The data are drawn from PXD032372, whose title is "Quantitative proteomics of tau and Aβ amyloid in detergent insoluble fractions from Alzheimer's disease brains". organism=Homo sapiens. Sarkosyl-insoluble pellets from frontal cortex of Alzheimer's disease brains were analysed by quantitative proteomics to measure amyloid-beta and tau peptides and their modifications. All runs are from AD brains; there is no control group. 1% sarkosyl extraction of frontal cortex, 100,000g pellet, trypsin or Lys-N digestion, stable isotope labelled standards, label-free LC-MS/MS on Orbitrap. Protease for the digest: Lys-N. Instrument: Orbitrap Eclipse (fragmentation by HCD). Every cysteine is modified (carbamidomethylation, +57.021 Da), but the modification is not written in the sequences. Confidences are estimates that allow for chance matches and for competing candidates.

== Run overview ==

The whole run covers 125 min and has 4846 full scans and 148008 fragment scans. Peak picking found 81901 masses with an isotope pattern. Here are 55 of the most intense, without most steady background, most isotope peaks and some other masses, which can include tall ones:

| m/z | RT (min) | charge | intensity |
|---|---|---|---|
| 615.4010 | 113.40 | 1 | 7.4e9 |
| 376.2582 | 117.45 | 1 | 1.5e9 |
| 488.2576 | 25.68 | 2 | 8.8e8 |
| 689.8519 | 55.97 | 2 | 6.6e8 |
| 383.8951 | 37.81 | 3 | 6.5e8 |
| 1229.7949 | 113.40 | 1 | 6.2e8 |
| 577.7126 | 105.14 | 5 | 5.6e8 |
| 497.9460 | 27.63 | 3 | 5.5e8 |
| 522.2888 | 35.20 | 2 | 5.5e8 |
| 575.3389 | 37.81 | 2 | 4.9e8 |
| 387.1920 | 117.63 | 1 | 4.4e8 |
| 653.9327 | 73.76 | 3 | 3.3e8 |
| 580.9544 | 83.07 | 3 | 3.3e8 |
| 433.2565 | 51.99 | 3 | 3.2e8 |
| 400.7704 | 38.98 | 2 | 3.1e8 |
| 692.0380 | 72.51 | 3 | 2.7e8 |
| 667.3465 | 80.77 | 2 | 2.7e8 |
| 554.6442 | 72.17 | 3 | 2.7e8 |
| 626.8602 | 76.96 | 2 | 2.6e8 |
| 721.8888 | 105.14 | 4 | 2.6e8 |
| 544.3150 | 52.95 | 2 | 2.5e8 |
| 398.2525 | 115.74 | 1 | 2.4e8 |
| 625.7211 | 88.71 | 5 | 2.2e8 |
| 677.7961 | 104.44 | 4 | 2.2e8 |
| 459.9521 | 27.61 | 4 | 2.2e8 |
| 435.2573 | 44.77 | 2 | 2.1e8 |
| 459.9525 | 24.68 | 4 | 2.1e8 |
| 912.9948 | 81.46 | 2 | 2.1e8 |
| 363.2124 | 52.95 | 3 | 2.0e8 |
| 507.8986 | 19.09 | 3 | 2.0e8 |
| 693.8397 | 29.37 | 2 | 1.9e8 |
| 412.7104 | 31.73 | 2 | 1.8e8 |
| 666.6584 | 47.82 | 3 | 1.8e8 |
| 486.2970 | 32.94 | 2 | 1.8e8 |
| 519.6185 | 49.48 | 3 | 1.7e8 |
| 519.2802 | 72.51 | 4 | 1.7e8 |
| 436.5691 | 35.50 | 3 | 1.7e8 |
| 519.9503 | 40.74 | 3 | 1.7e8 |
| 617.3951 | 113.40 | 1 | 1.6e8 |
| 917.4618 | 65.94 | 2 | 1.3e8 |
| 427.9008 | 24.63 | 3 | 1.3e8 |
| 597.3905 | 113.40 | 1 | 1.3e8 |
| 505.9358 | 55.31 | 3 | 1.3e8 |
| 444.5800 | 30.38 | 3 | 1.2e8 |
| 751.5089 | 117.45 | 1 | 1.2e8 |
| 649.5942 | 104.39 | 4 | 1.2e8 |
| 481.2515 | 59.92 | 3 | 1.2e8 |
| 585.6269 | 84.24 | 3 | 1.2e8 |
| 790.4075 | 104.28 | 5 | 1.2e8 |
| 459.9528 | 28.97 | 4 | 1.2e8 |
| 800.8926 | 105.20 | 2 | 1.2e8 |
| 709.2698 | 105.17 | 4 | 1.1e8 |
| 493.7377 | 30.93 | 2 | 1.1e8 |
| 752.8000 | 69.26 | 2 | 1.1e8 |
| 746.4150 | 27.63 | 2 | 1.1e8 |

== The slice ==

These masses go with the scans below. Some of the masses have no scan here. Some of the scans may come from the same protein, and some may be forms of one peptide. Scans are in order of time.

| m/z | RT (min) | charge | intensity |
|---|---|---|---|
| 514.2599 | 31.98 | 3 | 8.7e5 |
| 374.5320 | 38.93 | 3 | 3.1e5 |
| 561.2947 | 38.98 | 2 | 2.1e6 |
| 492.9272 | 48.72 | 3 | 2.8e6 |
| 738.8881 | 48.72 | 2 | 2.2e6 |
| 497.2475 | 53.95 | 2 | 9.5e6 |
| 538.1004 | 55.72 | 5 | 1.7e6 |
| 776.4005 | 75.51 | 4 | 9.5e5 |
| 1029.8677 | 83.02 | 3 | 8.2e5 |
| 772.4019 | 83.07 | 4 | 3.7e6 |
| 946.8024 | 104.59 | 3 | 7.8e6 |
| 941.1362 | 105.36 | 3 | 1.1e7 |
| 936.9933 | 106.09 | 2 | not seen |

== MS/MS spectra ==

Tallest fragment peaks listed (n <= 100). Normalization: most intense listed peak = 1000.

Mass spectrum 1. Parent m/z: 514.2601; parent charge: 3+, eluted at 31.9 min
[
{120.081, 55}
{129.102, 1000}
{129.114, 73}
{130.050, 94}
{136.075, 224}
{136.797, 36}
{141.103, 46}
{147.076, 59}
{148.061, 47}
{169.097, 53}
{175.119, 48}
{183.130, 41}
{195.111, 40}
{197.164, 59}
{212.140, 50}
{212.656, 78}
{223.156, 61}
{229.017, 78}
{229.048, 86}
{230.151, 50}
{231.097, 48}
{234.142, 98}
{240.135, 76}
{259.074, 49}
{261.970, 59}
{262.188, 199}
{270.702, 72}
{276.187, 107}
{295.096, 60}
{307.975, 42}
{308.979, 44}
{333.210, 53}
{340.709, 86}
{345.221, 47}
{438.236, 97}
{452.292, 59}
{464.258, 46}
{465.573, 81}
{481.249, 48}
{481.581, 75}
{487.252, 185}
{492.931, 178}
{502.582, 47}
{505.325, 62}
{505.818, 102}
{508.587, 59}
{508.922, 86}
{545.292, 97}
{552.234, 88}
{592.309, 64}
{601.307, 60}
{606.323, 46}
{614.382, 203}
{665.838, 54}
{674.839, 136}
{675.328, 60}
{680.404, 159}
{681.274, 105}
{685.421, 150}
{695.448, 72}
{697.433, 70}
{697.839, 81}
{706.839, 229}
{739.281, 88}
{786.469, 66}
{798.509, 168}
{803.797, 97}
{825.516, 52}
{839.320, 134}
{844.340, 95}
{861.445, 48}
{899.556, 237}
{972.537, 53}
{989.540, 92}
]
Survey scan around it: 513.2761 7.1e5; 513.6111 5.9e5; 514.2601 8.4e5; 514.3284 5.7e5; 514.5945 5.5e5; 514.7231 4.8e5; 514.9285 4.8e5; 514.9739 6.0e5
Candidate peptides:
- KARIVEYEKEM(+15.99)E [near certain, 99%]
Fragment assignments: 706.839 is y11++; 136.075 is imm(Y); 492.931 is precursor-CH4SO+++; 680.404 is b6-NH3; 674.839 is y11-CH4SO++; 276.187 is b5-NH3++; 681.274 is y5; 844.340 is y6; 130.050 is y1-H2O; 989.540 is b8; 552.234 is y4; 340.709 is b6-NH3++; 508.922 is precursor-NH3+++ M+1; 697.839 is y11-H2O++; 129.114 is imm(R); 697.433 is b6; 295.096 is y2; 452.292 is b4-NH3; 508.587 is precursor-NH3+++; 231.097 is y2-CH4SO; 148.061 is y1
Probably mixed in: KTIAPALVSK (2+), giving 230.151 is b2; 685.421 is y7; 695.448 is b7; 798.509 is y8; 899.556 is y9

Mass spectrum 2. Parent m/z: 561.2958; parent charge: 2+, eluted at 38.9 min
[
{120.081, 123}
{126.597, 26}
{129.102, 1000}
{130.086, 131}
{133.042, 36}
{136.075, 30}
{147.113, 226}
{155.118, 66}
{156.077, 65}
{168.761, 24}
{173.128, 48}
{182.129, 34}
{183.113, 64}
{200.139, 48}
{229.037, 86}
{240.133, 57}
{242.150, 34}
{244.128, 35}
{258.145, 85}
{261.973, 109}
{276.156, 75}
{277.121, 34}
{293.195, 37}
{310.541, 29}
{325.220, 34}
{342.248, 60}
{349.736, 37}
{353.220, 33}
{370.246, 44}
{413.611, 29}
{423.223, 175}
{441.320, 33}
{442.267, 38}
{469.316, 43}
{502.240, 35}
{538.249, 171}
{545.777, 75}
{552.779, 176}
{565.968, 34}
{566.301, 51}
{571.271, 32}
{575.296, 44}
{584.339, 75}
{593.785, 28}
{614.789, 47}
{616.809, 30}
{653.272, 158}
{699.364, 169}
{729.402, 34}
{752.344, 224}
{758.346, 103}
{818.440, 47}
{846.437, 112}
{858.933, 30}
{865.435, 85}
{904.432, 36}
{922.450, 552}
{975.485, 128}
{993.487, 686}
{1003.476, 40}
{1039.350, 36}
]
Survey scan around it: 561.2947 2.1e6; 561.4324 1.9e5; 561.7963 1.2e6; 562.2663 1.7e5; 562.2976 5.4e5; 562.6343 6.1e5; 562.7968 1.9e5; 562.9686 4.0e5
Candidate peptides:
- KAGLVDDFEK [near certain, 99%]
Fragment assignments: 129.102 is y1-H2O; 993.487 is y9; 922.450 is y8; 147.113 is y1; 752.344 is y6; 552.779 is precursor-NH3++; 423.223 is y3; 538.249 is y4; 699.364 is b7; 653.272 is y5; 130.086 is y1-NH3; 975.485 is b9; 120.081 is imm(F); 846.437 is b8; 865.435 is y7; 258.145 is y2-H2O; 276.156 is y2; 584.339 is b6; 183.113 is b2-NH3; 342.248 is a4; 240.133 is b3-NH3; 200.139 is b2; 818.440 is a8; 370.246 is b4; 469.316 is b5; 904.432 is y8-H2O; 242.150 is int. AGL; 182.129 is b2-H2O; 353.220 is b4-NH3; 441.320 is a5

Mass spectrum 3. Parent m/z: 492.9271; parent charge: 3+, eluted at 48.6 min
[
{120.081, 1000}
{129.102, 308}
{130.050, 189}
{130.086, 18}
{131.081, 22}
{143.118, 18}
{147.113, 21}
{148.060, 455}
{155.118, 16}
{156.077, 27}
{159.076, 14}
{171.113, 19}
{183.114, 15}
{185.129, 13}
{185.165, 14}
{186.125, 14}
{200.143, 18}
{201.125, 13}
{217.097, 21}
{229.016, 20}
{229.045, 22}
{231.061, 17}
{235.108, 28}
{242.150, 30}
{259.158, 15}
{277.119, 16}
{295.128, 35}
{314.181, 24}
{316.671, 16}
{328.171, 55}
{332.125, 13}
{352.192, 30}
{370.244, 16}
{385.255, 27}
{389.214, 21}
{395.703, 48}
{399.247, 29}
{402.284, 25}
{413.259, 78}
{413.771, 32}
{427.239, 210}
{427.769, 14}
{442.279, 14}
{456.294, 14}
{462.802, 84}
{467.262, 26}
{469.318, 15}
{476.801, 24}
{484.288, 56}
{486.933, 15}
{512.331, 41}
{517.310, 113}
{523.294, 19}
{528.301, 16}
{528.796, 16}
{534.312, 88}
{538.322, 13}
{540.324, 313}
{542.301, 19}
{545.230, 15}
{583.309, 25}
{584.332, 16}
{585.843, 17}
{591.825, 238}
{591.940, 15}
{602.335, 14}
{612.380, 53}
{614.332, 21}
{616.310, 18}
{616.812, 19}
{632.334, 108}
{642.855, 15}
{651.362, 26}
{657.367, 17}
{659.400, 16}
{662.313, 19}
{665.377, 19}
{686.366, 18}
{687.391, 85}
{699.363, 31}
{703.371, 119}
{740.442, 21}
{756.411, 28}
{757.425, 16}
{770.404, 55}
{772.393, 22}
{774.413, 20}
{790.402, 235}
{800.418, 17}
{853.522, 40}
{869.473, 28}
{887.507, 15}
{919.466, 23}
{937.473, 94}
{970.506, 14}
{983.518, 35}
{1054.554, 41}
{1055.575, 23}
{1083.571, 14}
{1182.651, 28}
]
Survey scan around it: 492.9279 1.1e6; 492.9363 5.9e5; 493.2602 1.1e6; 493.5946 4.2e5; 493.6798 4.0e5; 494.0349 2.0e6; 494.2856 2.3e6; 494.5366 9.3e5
Candidate peptides:
- KANVAKAGLVDDFE [near certain, 99%]
Fragment assignments: 120.081 is imm(F); 148.060 is y1; 591.825 is b12++; 130.050 is y1-H2O; 534.312 is b11++; 484.288 is b5; 612.380 is b6; 853.522 is b9; 295.128 is y2; 242.150 is int. AGL; 1182.651 is b12; 467.262 is b5-NH3; 583.309 is b12-NH3++; 314.181 is b3; 476.801 is b10++; 740.442 is b8; 171.113 is int. VA; 200.143 is b2; 143.118 is int. VA-CO; 231.061 is int. DD; 370.244 is int. VAKA; 277.119 is y2-H2O; 183.114 is b2-NH3; 456.294 is a5

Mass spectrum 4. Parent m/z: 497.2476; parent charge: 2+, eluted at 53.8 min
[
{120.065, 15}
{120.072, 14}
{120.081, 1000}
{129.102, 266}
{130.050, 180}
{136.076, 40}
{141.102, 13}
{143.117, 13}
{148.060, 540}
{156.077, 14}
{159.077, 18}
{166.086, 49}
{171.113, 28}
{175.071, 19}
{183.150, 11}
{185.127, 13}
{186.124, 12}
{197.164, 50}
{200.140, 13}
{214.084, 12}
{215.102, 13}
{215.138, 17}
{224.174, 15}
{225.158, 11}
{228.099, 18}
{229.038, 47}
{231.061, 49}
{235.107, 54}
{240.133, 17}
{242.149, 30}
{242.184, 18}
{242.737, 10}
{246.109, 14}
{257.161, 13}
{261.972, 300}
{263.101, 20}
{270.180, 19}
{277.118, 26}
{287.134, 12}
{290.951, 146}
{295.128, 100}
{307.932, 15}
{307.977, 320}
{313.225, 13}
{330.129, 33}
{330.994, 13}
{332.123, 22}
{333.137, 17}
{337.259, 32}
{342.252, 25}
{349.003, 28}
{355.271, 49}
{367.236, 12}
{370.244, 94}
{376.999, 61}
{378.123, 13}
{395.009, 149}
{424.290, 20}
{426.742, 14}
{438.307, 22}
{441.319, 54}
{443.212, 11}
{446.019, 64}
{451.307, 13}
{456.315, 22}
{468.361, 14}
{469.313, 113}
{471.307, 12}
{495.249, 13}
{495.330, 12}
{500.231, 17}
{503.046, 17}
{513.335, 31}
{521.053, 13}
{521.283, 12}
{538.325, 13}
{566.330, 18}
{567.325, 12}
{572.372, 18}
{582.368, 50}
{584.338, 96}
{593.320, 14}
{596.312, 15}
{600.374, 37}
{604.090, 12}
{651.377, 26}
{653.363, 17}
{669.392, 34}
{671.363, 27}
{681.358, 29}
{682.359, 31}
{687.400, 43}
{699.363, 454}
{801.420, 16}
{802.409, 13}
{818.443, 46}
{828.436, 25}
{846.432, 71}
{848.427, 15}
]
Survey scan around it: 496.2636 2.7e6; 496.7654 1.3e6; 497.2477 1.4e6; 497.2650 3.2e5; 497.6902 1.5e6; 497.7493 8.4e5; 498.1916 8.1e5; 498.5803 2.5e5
Relative to scan 2, the neutral mass is about 128.10 Da lighter. The peaks in common include scan 2's b2, b4, b5, b6, b7 and b8. Shifted by that mass: that scan's y2 to 148.060 (y1 here), y3 to 295.128 (y2 here).
Candidate peptides:
- KAGLVDDFE [near certain, 99%]
Fragment assignments: 120.081 is imm(F); 148.060 is y1; 699.363 is b7; 130.050 is y1-H2O; 469.313 is b5; 295.128 is y2; 584.338 is b6; 370.244 is b4; 846.432 is b8; 235.107 is int. DF-CO; 441.319 is a5; 231.061 is int. DD; 818.443 is a8; 330.129 is int. VDD; 242.149 is int. AGL; 681.358 is b7-H2O; 171.113 is int. GL; 277.118 is y2-H2O; 342.252 is a4; 263.101 is int. DF; 270.180 is int. GLV; 566.330 is b6-H2O; 240.133 is b3-NH3; 215.102 is int. VD; 257.161 is b3; 143.117 is int. GL-CO; 451.307 is b5-H2O; 200.140 is b2; 443.212 is int. LVDD

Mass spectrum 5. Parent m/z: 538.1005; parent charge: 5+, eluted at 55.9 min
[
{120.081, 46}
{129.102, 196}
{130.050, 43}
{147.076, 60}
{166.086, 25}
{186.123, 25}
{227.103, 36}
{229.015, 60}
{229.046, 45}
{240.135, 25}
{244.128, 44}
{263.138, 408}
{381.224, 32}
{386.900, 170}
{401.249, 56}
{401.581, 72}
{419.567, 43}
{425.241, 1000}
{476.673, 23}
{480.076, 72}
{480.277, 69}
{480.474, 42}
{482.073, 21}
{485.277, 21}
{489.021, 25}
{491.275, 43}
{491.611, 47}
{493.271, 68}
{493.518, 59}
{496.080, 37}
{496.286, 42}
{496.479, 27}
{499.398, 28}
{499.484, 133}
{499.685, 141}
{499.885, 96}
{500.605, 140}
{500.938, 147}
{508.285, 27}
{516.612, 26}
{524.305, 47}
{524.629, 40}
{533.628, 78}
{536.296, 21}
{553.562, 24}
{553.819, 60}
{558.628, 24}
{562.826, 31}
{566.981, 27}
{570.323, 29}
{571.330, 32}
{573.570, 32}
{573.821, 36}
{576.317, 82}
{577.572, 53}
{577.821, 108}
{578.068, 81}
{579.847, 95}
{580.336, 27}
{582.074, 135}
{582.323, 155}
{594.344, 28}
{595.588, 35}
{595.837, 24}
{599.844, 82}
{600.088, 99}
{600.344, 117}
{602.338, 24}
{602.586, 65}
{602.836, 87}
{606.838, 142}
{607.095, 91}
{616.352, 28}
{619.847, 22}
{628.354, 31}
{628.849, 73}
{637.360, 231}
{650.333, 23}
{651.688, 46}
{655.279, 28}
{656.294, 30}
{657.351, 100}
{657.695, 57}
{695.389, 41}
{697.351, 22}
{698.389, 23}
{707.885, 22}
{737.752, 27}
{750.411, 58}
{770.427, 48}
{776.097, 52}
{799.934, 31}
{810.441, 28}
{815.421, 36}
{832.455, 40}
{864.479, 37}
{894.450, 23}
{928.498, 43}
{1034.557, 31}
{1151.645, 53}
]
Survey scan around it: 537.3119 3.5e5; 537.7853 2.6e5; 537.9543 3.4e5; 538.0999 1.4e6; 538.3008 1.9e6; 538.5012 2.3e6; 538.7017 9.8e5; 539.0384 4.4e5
Candidate peptides:
- KRLIGRRYDDPEVQKDIKNVPF [very likely, 90%]
Fragment assignments: 425.241 is b10+++; 263.138 is y2; 637.360 is b10++; 386.900 is b9+++; 582.323 is int. PEVQK; 500.938 is b12+++ M+1; 500.605 is b12+++; 657.351 is b16+++; 579.847 is b9++; 576.317 is b14+++; 533.628 is b13+++; 628.849 is b10-NH3++; 750.411 is b12++; 120.081 is imm(F); 832.455 is y7; 815.421 is y7-NH3; 571.330 is b9-NH3++; 628.354 is b10-H2O++; 799.934 is b13++; 594.344 is y10++; 737.752 is b18+++; 166.086 is y1; 698.389 is y12-H2O++; 697.351 is int. PEVQKD; 536.296 is y9-NH3++

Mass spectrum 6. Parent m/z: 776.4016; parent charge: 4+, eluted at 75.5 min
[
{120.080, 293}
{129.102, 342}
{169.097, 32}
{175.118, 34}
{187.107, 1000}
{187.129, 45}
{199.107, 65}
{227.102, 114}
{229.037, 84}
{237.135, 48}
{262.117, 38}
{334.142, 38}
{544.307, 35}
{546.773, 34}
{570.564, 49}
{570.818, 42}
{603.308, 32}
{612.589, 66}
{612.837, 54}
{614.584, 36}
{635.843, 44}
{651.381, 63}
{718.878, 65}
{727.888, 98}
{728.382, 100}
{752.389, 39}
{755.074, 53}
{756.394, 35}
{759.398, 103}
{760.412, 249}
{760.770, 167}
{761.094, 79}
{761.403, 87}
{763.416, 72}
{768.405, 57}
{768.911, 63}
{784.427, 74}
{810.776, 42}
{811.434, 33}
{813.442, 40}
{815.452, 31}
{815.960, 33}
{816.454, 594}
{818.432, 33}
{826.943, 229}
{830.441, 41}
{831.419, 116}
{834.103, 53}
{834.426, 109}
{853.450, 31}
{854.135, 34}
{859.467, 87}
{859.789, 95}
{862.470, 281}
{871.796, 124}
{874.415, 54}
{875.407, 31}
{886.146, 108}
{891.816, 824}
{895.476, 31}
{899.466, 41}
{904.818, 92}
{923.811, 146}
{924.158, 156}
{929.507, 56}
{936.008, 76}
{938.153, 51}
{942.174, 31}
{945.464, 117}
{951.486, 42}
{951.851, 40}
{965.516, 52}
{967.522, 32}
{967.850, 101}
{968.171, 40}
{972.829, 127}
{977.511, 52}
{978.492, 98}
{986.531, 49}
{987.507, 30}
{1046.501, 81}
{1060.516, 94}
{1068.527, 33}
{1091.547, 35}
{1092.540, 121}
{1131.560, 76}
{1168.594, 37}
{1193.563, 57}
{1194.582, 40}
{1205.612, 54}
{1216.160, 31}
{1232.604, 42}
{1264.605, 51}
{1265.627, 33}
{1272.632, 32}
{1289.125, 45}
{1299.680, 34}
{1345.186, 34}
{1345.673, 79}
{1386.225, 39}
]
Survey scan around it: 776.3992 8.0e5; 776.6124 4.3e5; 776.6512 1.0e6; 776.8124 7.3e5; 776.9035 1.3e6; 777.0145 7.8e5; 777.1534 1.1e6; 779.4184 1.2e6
Candidate peptides:
- KVLENAEGARTTPSVVAFTADGERLVGM(+15.99)PA [very likely, 90%]
Fragment assignments: 187.107 is y2; 120.080 is imm(F); 862.470 is b17++; 826.943 is b16++; 923.811 is b27+++; 972.829 is b28+++; 871.796 is b25+++; 945.464 is y9; 727.888 is b14++; 1060.516 is y10; 904.818 is b26+++; 1131.560 is y11; 936.008 is b18++; 784.427 is b7; 718.878 is b14-H2O++; 768.911 is b15-NH3++; 768.405 is b15-H2O++; 834.103 is b24+++; 977.511 is b19-H2O++; 986.531 is b19++; 635.843 is b12++; 1232.604 is y12; 334.142 is y3; 1168.594 is y12-CH4SO; 818.432 is b16-NH3++; 169.097 is y2-H2O; 603.308 is y6; 853.450 is b17-H2O++
Probably mixed in: KSQSLTNAFNLPEPAPPRPSLSQDEVKAETIRSLR (5+), giving 175.118 is y1; 544.307 is b5; 759.398 is b7; 830.441 is b8; 1091.547 is b10

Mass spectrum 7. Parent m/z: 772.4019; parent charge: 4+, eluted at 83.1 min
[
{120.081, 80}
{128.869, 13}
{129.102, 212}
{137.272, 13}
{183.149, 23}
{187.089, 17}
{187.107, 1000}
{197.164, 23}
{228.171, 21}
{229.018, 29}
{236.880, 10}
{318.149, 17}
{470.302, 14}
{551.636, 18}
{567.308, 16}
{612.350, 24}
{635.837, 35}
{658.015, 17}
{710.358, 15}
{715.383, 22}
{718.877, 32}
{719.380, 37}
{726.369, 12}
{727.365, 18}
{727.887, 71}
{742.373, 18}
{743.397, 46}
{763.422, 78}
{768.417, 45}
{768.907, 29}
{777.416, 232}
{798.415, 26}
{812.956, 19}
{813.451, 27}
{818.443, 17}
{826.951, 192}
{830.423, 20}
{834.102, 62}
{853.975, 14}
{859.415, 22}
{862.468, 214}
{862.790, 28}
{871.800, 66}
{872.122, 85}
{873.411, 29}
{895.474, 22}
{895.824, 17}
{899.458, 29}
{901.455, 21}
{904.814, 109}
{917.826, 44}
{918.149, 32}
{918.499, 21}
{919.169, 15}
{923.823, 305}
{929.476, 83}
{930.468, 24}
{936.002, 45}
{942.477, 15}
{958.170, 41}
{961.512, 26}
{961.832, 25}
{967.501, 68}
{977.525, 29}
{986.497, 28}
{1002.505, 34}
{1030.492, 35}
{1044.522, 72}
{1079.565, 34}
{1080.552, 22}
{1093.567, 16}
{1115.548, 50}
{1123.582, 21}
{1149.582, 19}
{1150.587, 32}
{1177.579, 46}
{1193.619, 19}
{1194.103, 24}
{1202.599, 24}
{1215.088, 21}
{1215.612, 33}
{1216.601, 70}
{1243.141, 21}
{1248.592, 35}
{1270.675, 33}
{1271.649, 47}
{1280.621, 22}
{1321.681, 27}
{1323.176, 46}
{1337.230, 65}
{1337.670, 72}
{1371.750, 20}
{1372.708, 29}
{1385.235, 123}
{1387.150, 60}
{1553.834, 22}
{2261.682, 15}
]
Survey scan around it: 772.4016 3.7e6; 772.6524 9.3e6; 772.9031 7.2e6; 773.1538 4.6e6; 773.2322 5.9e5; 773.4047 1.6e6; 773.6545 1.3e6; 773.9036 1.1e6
Against scan 6, the neutral mass is about 16.00 Da lighter. Shared peaks include that scan's b16++, b17++, b18++, b24+++, b25+++, b26+++, b27+++ and y2. Moved by the same mass, divided by the ion's charge: scan 6's b28+++ to 967.501, y3 to 318.149, y9 to 929.476, y10 to 1044.522, y11 to 1115.548.
Candidate peptides:
- KVLENAEGARTTPSVVAFTADGERLVGMPA [near certain, 99%]
Fragment assignments: 187.107 is y2; 923.823 is b27+++; 777.416 is b15++; 862.468 is b17++; 826.951 is b16++; 1385.235 is b27++; 904.814 is b26+++; 929.476 is y9; 120.081 is imm(F); 1044.522 is y10; 727.887 is b14++; 1216.601 is y12; 967.501 is b28+++; 871.800 is b25+++; 834.102 is b24+++; 1115.548 is y11; 768.417 is b15-H2O++; 936.002 is b18++; 719.380 is b14-NH3++; 635.837 is b12++; 1079.565 is b21++; 1270.675 is b12; 718.877 is b14-H2O++; 977.525 is b19-H2O++; 768.907 is b15-NH3++; 1553.834 is b15; 228.171 is b2; 1243.141 is y25-H2O++; 1123.582 is y22++; 551.636 is b16+++; 658.015 is b19+++; 318.149 is y3; 818.443 is b16-NH3++; 567.308 is b5-NH3; 470.302 is b4

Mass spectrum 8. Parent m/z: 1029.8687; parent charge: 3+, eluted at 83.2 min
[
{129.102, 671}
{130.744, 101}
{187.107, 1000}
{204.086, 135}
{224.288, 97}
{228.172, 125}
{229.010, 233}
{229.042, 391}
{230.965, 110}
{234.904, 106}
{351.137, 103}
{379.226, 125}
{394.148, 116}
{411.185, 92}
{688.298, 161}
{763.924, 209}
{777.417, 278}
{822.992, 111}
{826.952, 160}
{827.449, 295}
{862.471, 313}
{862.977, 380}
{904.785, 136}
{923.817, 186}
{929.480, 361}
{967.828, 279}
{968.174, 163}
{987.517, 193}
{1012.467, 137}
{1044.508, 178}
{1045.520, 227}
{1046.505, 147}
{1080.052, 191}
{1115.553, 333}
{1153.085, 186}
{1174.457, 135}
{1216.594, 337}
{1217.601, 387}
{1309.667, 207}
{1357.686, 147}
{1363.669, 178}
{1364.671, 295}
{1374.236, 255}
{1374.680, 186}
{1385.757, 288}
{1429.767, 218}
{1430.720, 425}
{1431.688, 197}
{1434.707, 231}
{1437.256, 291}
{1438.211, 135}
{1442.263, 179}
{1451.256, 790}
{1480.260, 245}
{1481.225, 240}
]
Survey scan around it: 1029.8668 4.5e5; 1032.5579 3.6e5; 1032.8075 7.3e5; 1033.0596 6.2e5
Candidate peptides:
- KVLENAEGARTTPSVVAFTADGERLVGMPA as its M+1 isotope [likely, 65%]
- KVLEN(+0.98)AEGARTTPSVVAFTADGERLVGMPA [long shot, 15%]
Deamidation and a 13C precursor both add about 1 Da.
Fragment assignments, assuming the first: 187.107 is y2; 1217.601 is y12 M+1; 862.977 is b17++ M+1; 929.480 is y9; 1216.594 is y12; 1115.553 is y11; 862.471 is b17++; 827.449 is b16++ M+1; 1364.671 is y27-H2O++; 777.417 is b15++; 1434.707 is y14; 1045.520 is y10 M+1; 1044.508 is y10; 1363.669 is y13; 826.952 is b16++; 228.172 is b2

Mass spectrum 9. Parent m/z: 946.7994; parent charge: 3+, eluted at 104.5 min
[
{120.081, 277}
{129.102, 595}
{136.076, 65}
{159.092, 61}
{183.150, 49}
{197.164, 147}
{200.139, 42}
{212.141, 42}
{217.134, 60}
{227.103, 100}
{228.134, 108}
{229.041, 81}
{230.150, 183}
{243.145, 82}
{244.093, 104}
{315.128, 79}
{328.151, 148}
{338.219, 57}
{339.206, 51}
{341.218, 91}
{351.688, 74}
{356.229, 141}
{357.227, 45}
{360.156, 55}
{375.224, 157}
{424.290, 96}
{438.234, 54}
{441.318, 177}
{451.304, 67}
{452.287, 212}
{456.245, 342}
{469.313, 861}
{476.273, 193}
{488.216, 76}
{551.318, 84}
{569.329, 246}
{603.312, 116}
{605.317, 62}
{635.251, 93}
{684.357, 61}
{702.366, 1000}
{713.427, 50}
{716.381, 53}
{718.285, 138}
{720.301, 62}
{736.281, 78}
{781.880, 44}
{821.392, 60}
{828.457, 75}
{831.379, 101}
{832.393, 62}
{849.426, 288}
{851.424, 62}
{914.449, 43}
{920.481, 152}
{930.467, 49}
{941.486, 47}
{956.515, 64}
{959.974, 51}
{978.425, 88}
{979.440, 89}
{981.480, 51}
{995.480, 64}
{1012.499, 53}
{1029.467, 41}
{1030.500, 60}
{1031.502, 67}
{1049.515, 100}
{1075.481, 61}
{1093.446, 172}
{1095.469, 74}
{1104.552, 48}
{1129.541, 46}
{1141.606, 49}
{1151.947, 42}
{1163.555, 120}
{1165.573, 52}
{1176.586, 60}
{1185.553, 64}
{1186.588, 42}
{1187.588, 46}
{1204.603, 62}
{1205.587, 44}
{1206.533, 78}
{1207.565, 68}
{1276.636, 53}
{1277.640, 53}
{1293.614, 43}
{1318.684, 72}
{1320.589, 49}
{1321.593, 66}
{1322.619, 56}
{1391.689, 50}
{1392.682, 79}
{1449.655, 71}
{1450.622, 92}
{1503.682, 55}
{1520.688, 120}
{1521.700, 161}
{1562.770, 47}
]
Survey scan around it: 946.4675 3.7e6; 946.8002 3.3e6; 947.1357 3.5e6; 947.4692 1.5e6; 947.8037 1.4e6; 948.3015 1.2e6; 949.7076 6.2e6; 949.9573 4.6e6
Candidate peptides:
- KNLIPFDQ(+0.98)M(+15.99)TIEDLNEAFPETKLD [long shot, 30%]
- KNLIPFDQM(+15.99)TIEDLN(+0.98)EAFPETKLD [long shot, 25%]
- KNLIPFDQM(+15.99)TIEDLNEAFPETKLD as its M+1 isotope [long shot, 5%]
Fragment assignments, assuming the first: 702.366 is y6; 469.313 is b4; 456.245 is int. PETK; 849.426 is y7; 120.081 is imm(F); 569.329 is int. PETKL; 452.287 is b4-NH3; 476.273 is y4; 230.150 is int. TK; 441.318 is a4; 1521.700 is y13 M+1; 375.224 is y3; 920.481 is y8; 328.151 is int. PET; 356.229 is b3; 1520.688 is y13; 1163.555 is y10; 228.134 is int. NL; 244.093 is int. NE; 1049.515 is y9; 227.103 is int. PE; 341.218 is int. NLI; 243.145 is b2; 1392.682 is y12 M+1; 315.128 is int. NEA; 828.457 is b7; 351.688 is y6++; 1318.684 is b11; 451.304 is b4-H2O; 1031.502 is y9-H2O; 995.480 is b17++; 1185.553 is y20++; 832.393 is y7-NH3; 605.317 is y5; 684.357 is y6-H2O; 338.219 is b3-H2O; 360.156 is int. PFD; 1503.682 is y13-NH3; 1277.640 is y11 M+1; 1276.636 is y11; 959.974 is b16++; 339.206 is b3-NH3; 713.427 is b6; 1391.689 is y12; 1104.552 is b9; 1562.770 is b13; 1187.588 is b10-H2O; 357.227 is b6++; 1205.587 is b10; 781.880 is b13++; 212.141 is int. TK-H2O; 200.139 is int. NL-CO

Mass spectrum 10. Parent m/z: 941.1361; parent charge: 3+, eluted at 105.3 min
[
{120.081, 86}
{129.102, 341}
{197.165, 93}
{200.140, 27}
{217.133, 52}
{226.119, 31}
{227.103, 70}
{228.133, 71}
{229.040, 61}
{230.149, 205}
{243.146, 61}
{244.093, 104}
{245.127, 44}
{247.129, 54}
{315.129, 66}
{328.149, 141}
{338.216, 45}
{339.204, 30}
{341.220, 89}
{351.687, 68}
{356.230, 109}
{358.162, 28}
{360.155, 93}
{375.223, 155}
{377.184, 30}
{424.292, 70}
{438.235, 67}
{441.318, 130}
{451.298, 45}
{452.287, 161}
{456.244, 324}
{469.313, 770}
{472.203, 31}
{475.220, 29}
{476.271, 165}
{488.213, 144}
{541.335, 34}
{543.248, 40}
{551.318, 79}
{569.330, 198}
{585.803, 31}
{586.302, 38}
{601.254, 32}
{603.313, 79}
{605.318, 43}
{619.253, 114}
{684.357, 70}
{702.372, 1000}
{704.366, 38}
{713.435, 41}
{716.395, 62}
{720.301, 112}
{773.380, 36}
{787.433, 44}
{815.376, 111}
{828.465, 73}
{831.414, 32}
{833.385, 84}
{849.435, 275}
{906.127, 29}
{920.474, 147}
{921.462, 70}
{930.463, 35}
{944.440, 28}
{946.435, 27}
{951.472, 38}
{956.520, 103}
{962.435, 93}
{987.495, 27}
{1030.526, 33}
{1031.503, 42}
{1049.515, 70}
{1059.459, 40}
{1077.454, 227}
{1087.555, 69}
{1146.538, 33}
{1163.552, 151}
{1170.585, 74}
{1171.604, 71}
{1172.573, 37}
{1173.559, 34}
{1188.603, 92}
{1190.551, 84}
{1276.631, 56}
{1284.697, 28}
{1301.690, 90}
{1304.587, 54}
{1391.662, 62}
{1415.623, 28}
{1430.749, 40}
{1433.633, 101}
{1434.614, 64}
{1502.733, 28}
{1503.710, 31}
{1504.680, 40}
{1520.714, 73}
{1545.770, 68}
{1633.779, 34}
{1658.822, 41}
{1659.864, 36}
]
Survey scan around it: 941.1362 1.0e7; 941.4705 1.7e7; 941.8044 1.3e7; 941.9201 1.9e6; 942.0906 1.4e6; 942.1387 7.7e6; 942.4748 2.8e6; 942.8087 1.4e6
Candidate peptides:
- KNLIPFDQMTIEDLNEAFPETKLD [near certain, 99%]
Fragment assignments: 702.372 is y6; 469.313 is b4; 456.244 is int. PETK; 849.435 is y7; 230.149 is int. TK; 569.330 is int. PETKL; 476.271 is y4; 452.287 is b4-NH3; 375.223 is y3; 1163.552 is y10; 920.474 is y8; 488.213 is int. PFDQ; 328.149 is int. PET; 441.318 is a4; 619.253 is int. PFDQM; 720.301 is int. PFDQMT; 356.230 is b3; 244.093 is int. DQ; 956.520 is b8; 360.155 is int. PFD; 1188.603 is b10; 1301.690 is b11; 341.220 is int. NLI; 120.081 is imm(F); 1170.585 is b10-H2O; 1520.714 is y13; 828.465 is b7; 228.133 is int. NL; 1049.515 is y9; 684.357 is y6-H2O; 227.103 is int. PE; 1087.555 is b9; 1545.770 is b13; 351.687 is y6++; 315.129 is int. NEA; 1391.662 is y12; 243.146 is b2; 1276.631 is y11; 247.129 is y2; 217.133 is int. PF-CO; 451.298 is b4-H2O; 338.216 is b3-H2O; 245.127 is int. PF; 605.318 is y5; 1031.503 is y9-H2O; 713.435 is b6; 1658.822 is b14; 1430.749 is b12; 586.302 is b10-NH3++; 951.472 is b16++; 773.380 is b13++; 1633.779 is y14; 1173.559 is b20++; 1146.538 is y10-NH3; 831.414 is y7-H2O; 472.203 is int. EDLN; 585.803 is b10-H2O++; 1503.710 is y13-NH3; 226.119 is b2-NH3; 339.204 is b3-NH3; 475.220 is int. MTIE; 358.162 is int. IED; 200.140 is int. NL-CO

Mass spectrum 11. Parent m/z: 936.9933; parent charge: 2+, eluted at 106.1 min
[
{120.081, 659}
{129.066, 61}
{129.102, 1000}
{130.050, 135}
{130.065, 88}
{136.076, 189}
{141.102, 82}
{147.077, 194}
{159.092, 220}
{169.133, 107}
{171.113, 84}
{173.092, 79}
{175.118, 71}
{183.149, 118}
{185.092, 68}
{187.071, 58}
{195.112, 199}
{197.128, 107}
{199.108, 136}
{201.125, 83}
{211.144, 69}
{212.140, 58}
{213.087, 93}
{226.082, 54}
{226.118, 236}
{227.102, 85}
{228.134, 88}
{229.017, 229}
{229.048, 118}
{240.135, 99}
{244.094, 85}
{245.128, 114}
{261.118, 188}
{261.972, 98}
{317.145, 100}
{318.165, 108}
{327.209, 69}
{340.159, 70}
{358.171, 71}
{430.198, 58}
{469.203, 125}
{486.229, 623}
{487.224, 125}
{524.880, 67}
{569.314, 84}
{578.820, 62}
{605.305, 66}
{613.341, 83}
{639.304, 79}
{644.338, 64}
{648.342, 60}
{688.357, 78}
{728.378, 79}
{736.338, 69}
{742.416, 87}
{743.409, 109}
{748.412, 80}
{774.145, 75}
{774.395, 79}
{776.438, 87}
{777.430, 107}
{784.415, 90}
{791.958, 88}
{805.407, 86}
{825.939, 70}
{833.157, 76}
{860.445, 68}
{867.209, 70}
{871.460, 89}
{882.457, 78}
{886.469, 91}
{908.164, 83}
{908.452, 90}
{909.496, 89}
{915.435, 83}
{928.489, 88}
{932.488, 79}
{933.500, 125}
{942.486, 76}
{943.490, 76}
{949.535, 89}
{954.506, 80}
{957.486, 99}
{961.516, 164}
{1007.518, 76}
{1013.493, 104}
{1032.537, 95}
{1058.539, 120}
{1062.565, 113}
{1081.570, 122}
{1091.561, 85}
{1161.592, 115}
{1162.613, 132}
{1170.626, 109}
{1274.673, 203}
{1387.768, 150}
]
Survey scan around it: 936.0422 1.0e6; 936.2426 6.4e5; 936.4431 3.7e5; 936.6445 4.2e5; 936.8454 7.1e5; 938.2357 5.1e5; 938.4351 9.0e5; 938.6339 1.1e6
Candidate peptides:
- KTIDWVAFAEIIPQNQ [near certain, 99%]
Fragment assignments: 120.081 is imm(F); 486.229 is y4; 159.092 is imm(W); 1274.673 is b11; 147.077 is y1; 261.118 is y2; 961.516 is b8; 1387.768 is b12; 130.050 is y1-NH3; 469.203 is y4-NH3; 1161.592 is b10; 743.409 is b6; 1032.537 is b9; 928.489 is precursor-NH3++; 244.094 is y2-NH3; 943.490 is b8-H2O; 340.159 is int. PQN; 644.338 is b5; 129.066 is y1-H2O; 212.140 is b2-H2O

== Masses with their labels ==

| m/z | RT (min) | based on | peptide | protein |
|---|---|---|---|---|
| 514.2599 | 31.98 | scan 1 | KARIVEYEKEM(+15.99)E | ATP5PD |
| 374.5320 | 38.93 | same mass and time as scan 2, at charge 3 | KAGLVDDFEK | ATP5PD |
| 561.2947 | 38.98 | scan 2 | KAGLVDDFEK | ATP5PD |
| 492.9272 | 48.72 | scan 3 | KANVAKAGLVDDFE | ATP5PD |
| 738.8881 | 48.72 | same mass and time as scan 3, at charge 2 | KANVAKAGLVDDFE | ATP5PD |
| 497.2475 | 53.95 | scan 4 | KAGLVDDFE | ATP5PD |
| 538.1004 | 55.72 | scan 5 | KRLIGRRYDDPEVQKDIKNVPF | HSPA9 |
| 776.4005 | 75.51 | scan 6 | KVLENAEGARTTPSVVAFTADGERLVGM(+15.99)PA | HSPA9 |
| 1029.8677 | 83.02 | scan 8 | KVLENAEGARTTPSVVAFTADGERLVGMPA as its M+1 isotope (uncertain) | HSPA9, if the peptide is right |
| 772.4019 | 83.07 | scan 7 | KVLENAEGARTTPSVVAFTADGERLVGMPA | HSPA9 |
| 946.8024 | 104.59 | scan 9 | KNLIPFDQ(+0.98)M(+15.99)TIEDLNEAFPETKLD (only a guess) | ATP5PD, if the peptide is right |
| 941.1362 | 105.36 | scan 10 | KNLIPFDQMTIEDLNEAFPETKLD | ATP5PD |
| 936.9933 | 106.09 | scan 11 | KTIDWVAFAEIIPQNQ | ATP5PD |

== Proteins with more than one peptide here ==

- Scans 1, 2, 3, 4, 10 and 11: 6 peptides of ATP synthase peripheral stalk subunit d, mitochondrial (ATP5PD, O75947). These scans cover residues 9-24, 58-72, 109-120 and 123-146 of its 161 residues. Scan 9 may belong here too.
- Scans 5, 6 and 7: 2 peptides of Stress-70 protein, mitochondrial (HSPA9, P38646). These scans cover residues 76-105 and 121-142 of its 679 residues. Scan 8 may belong here too.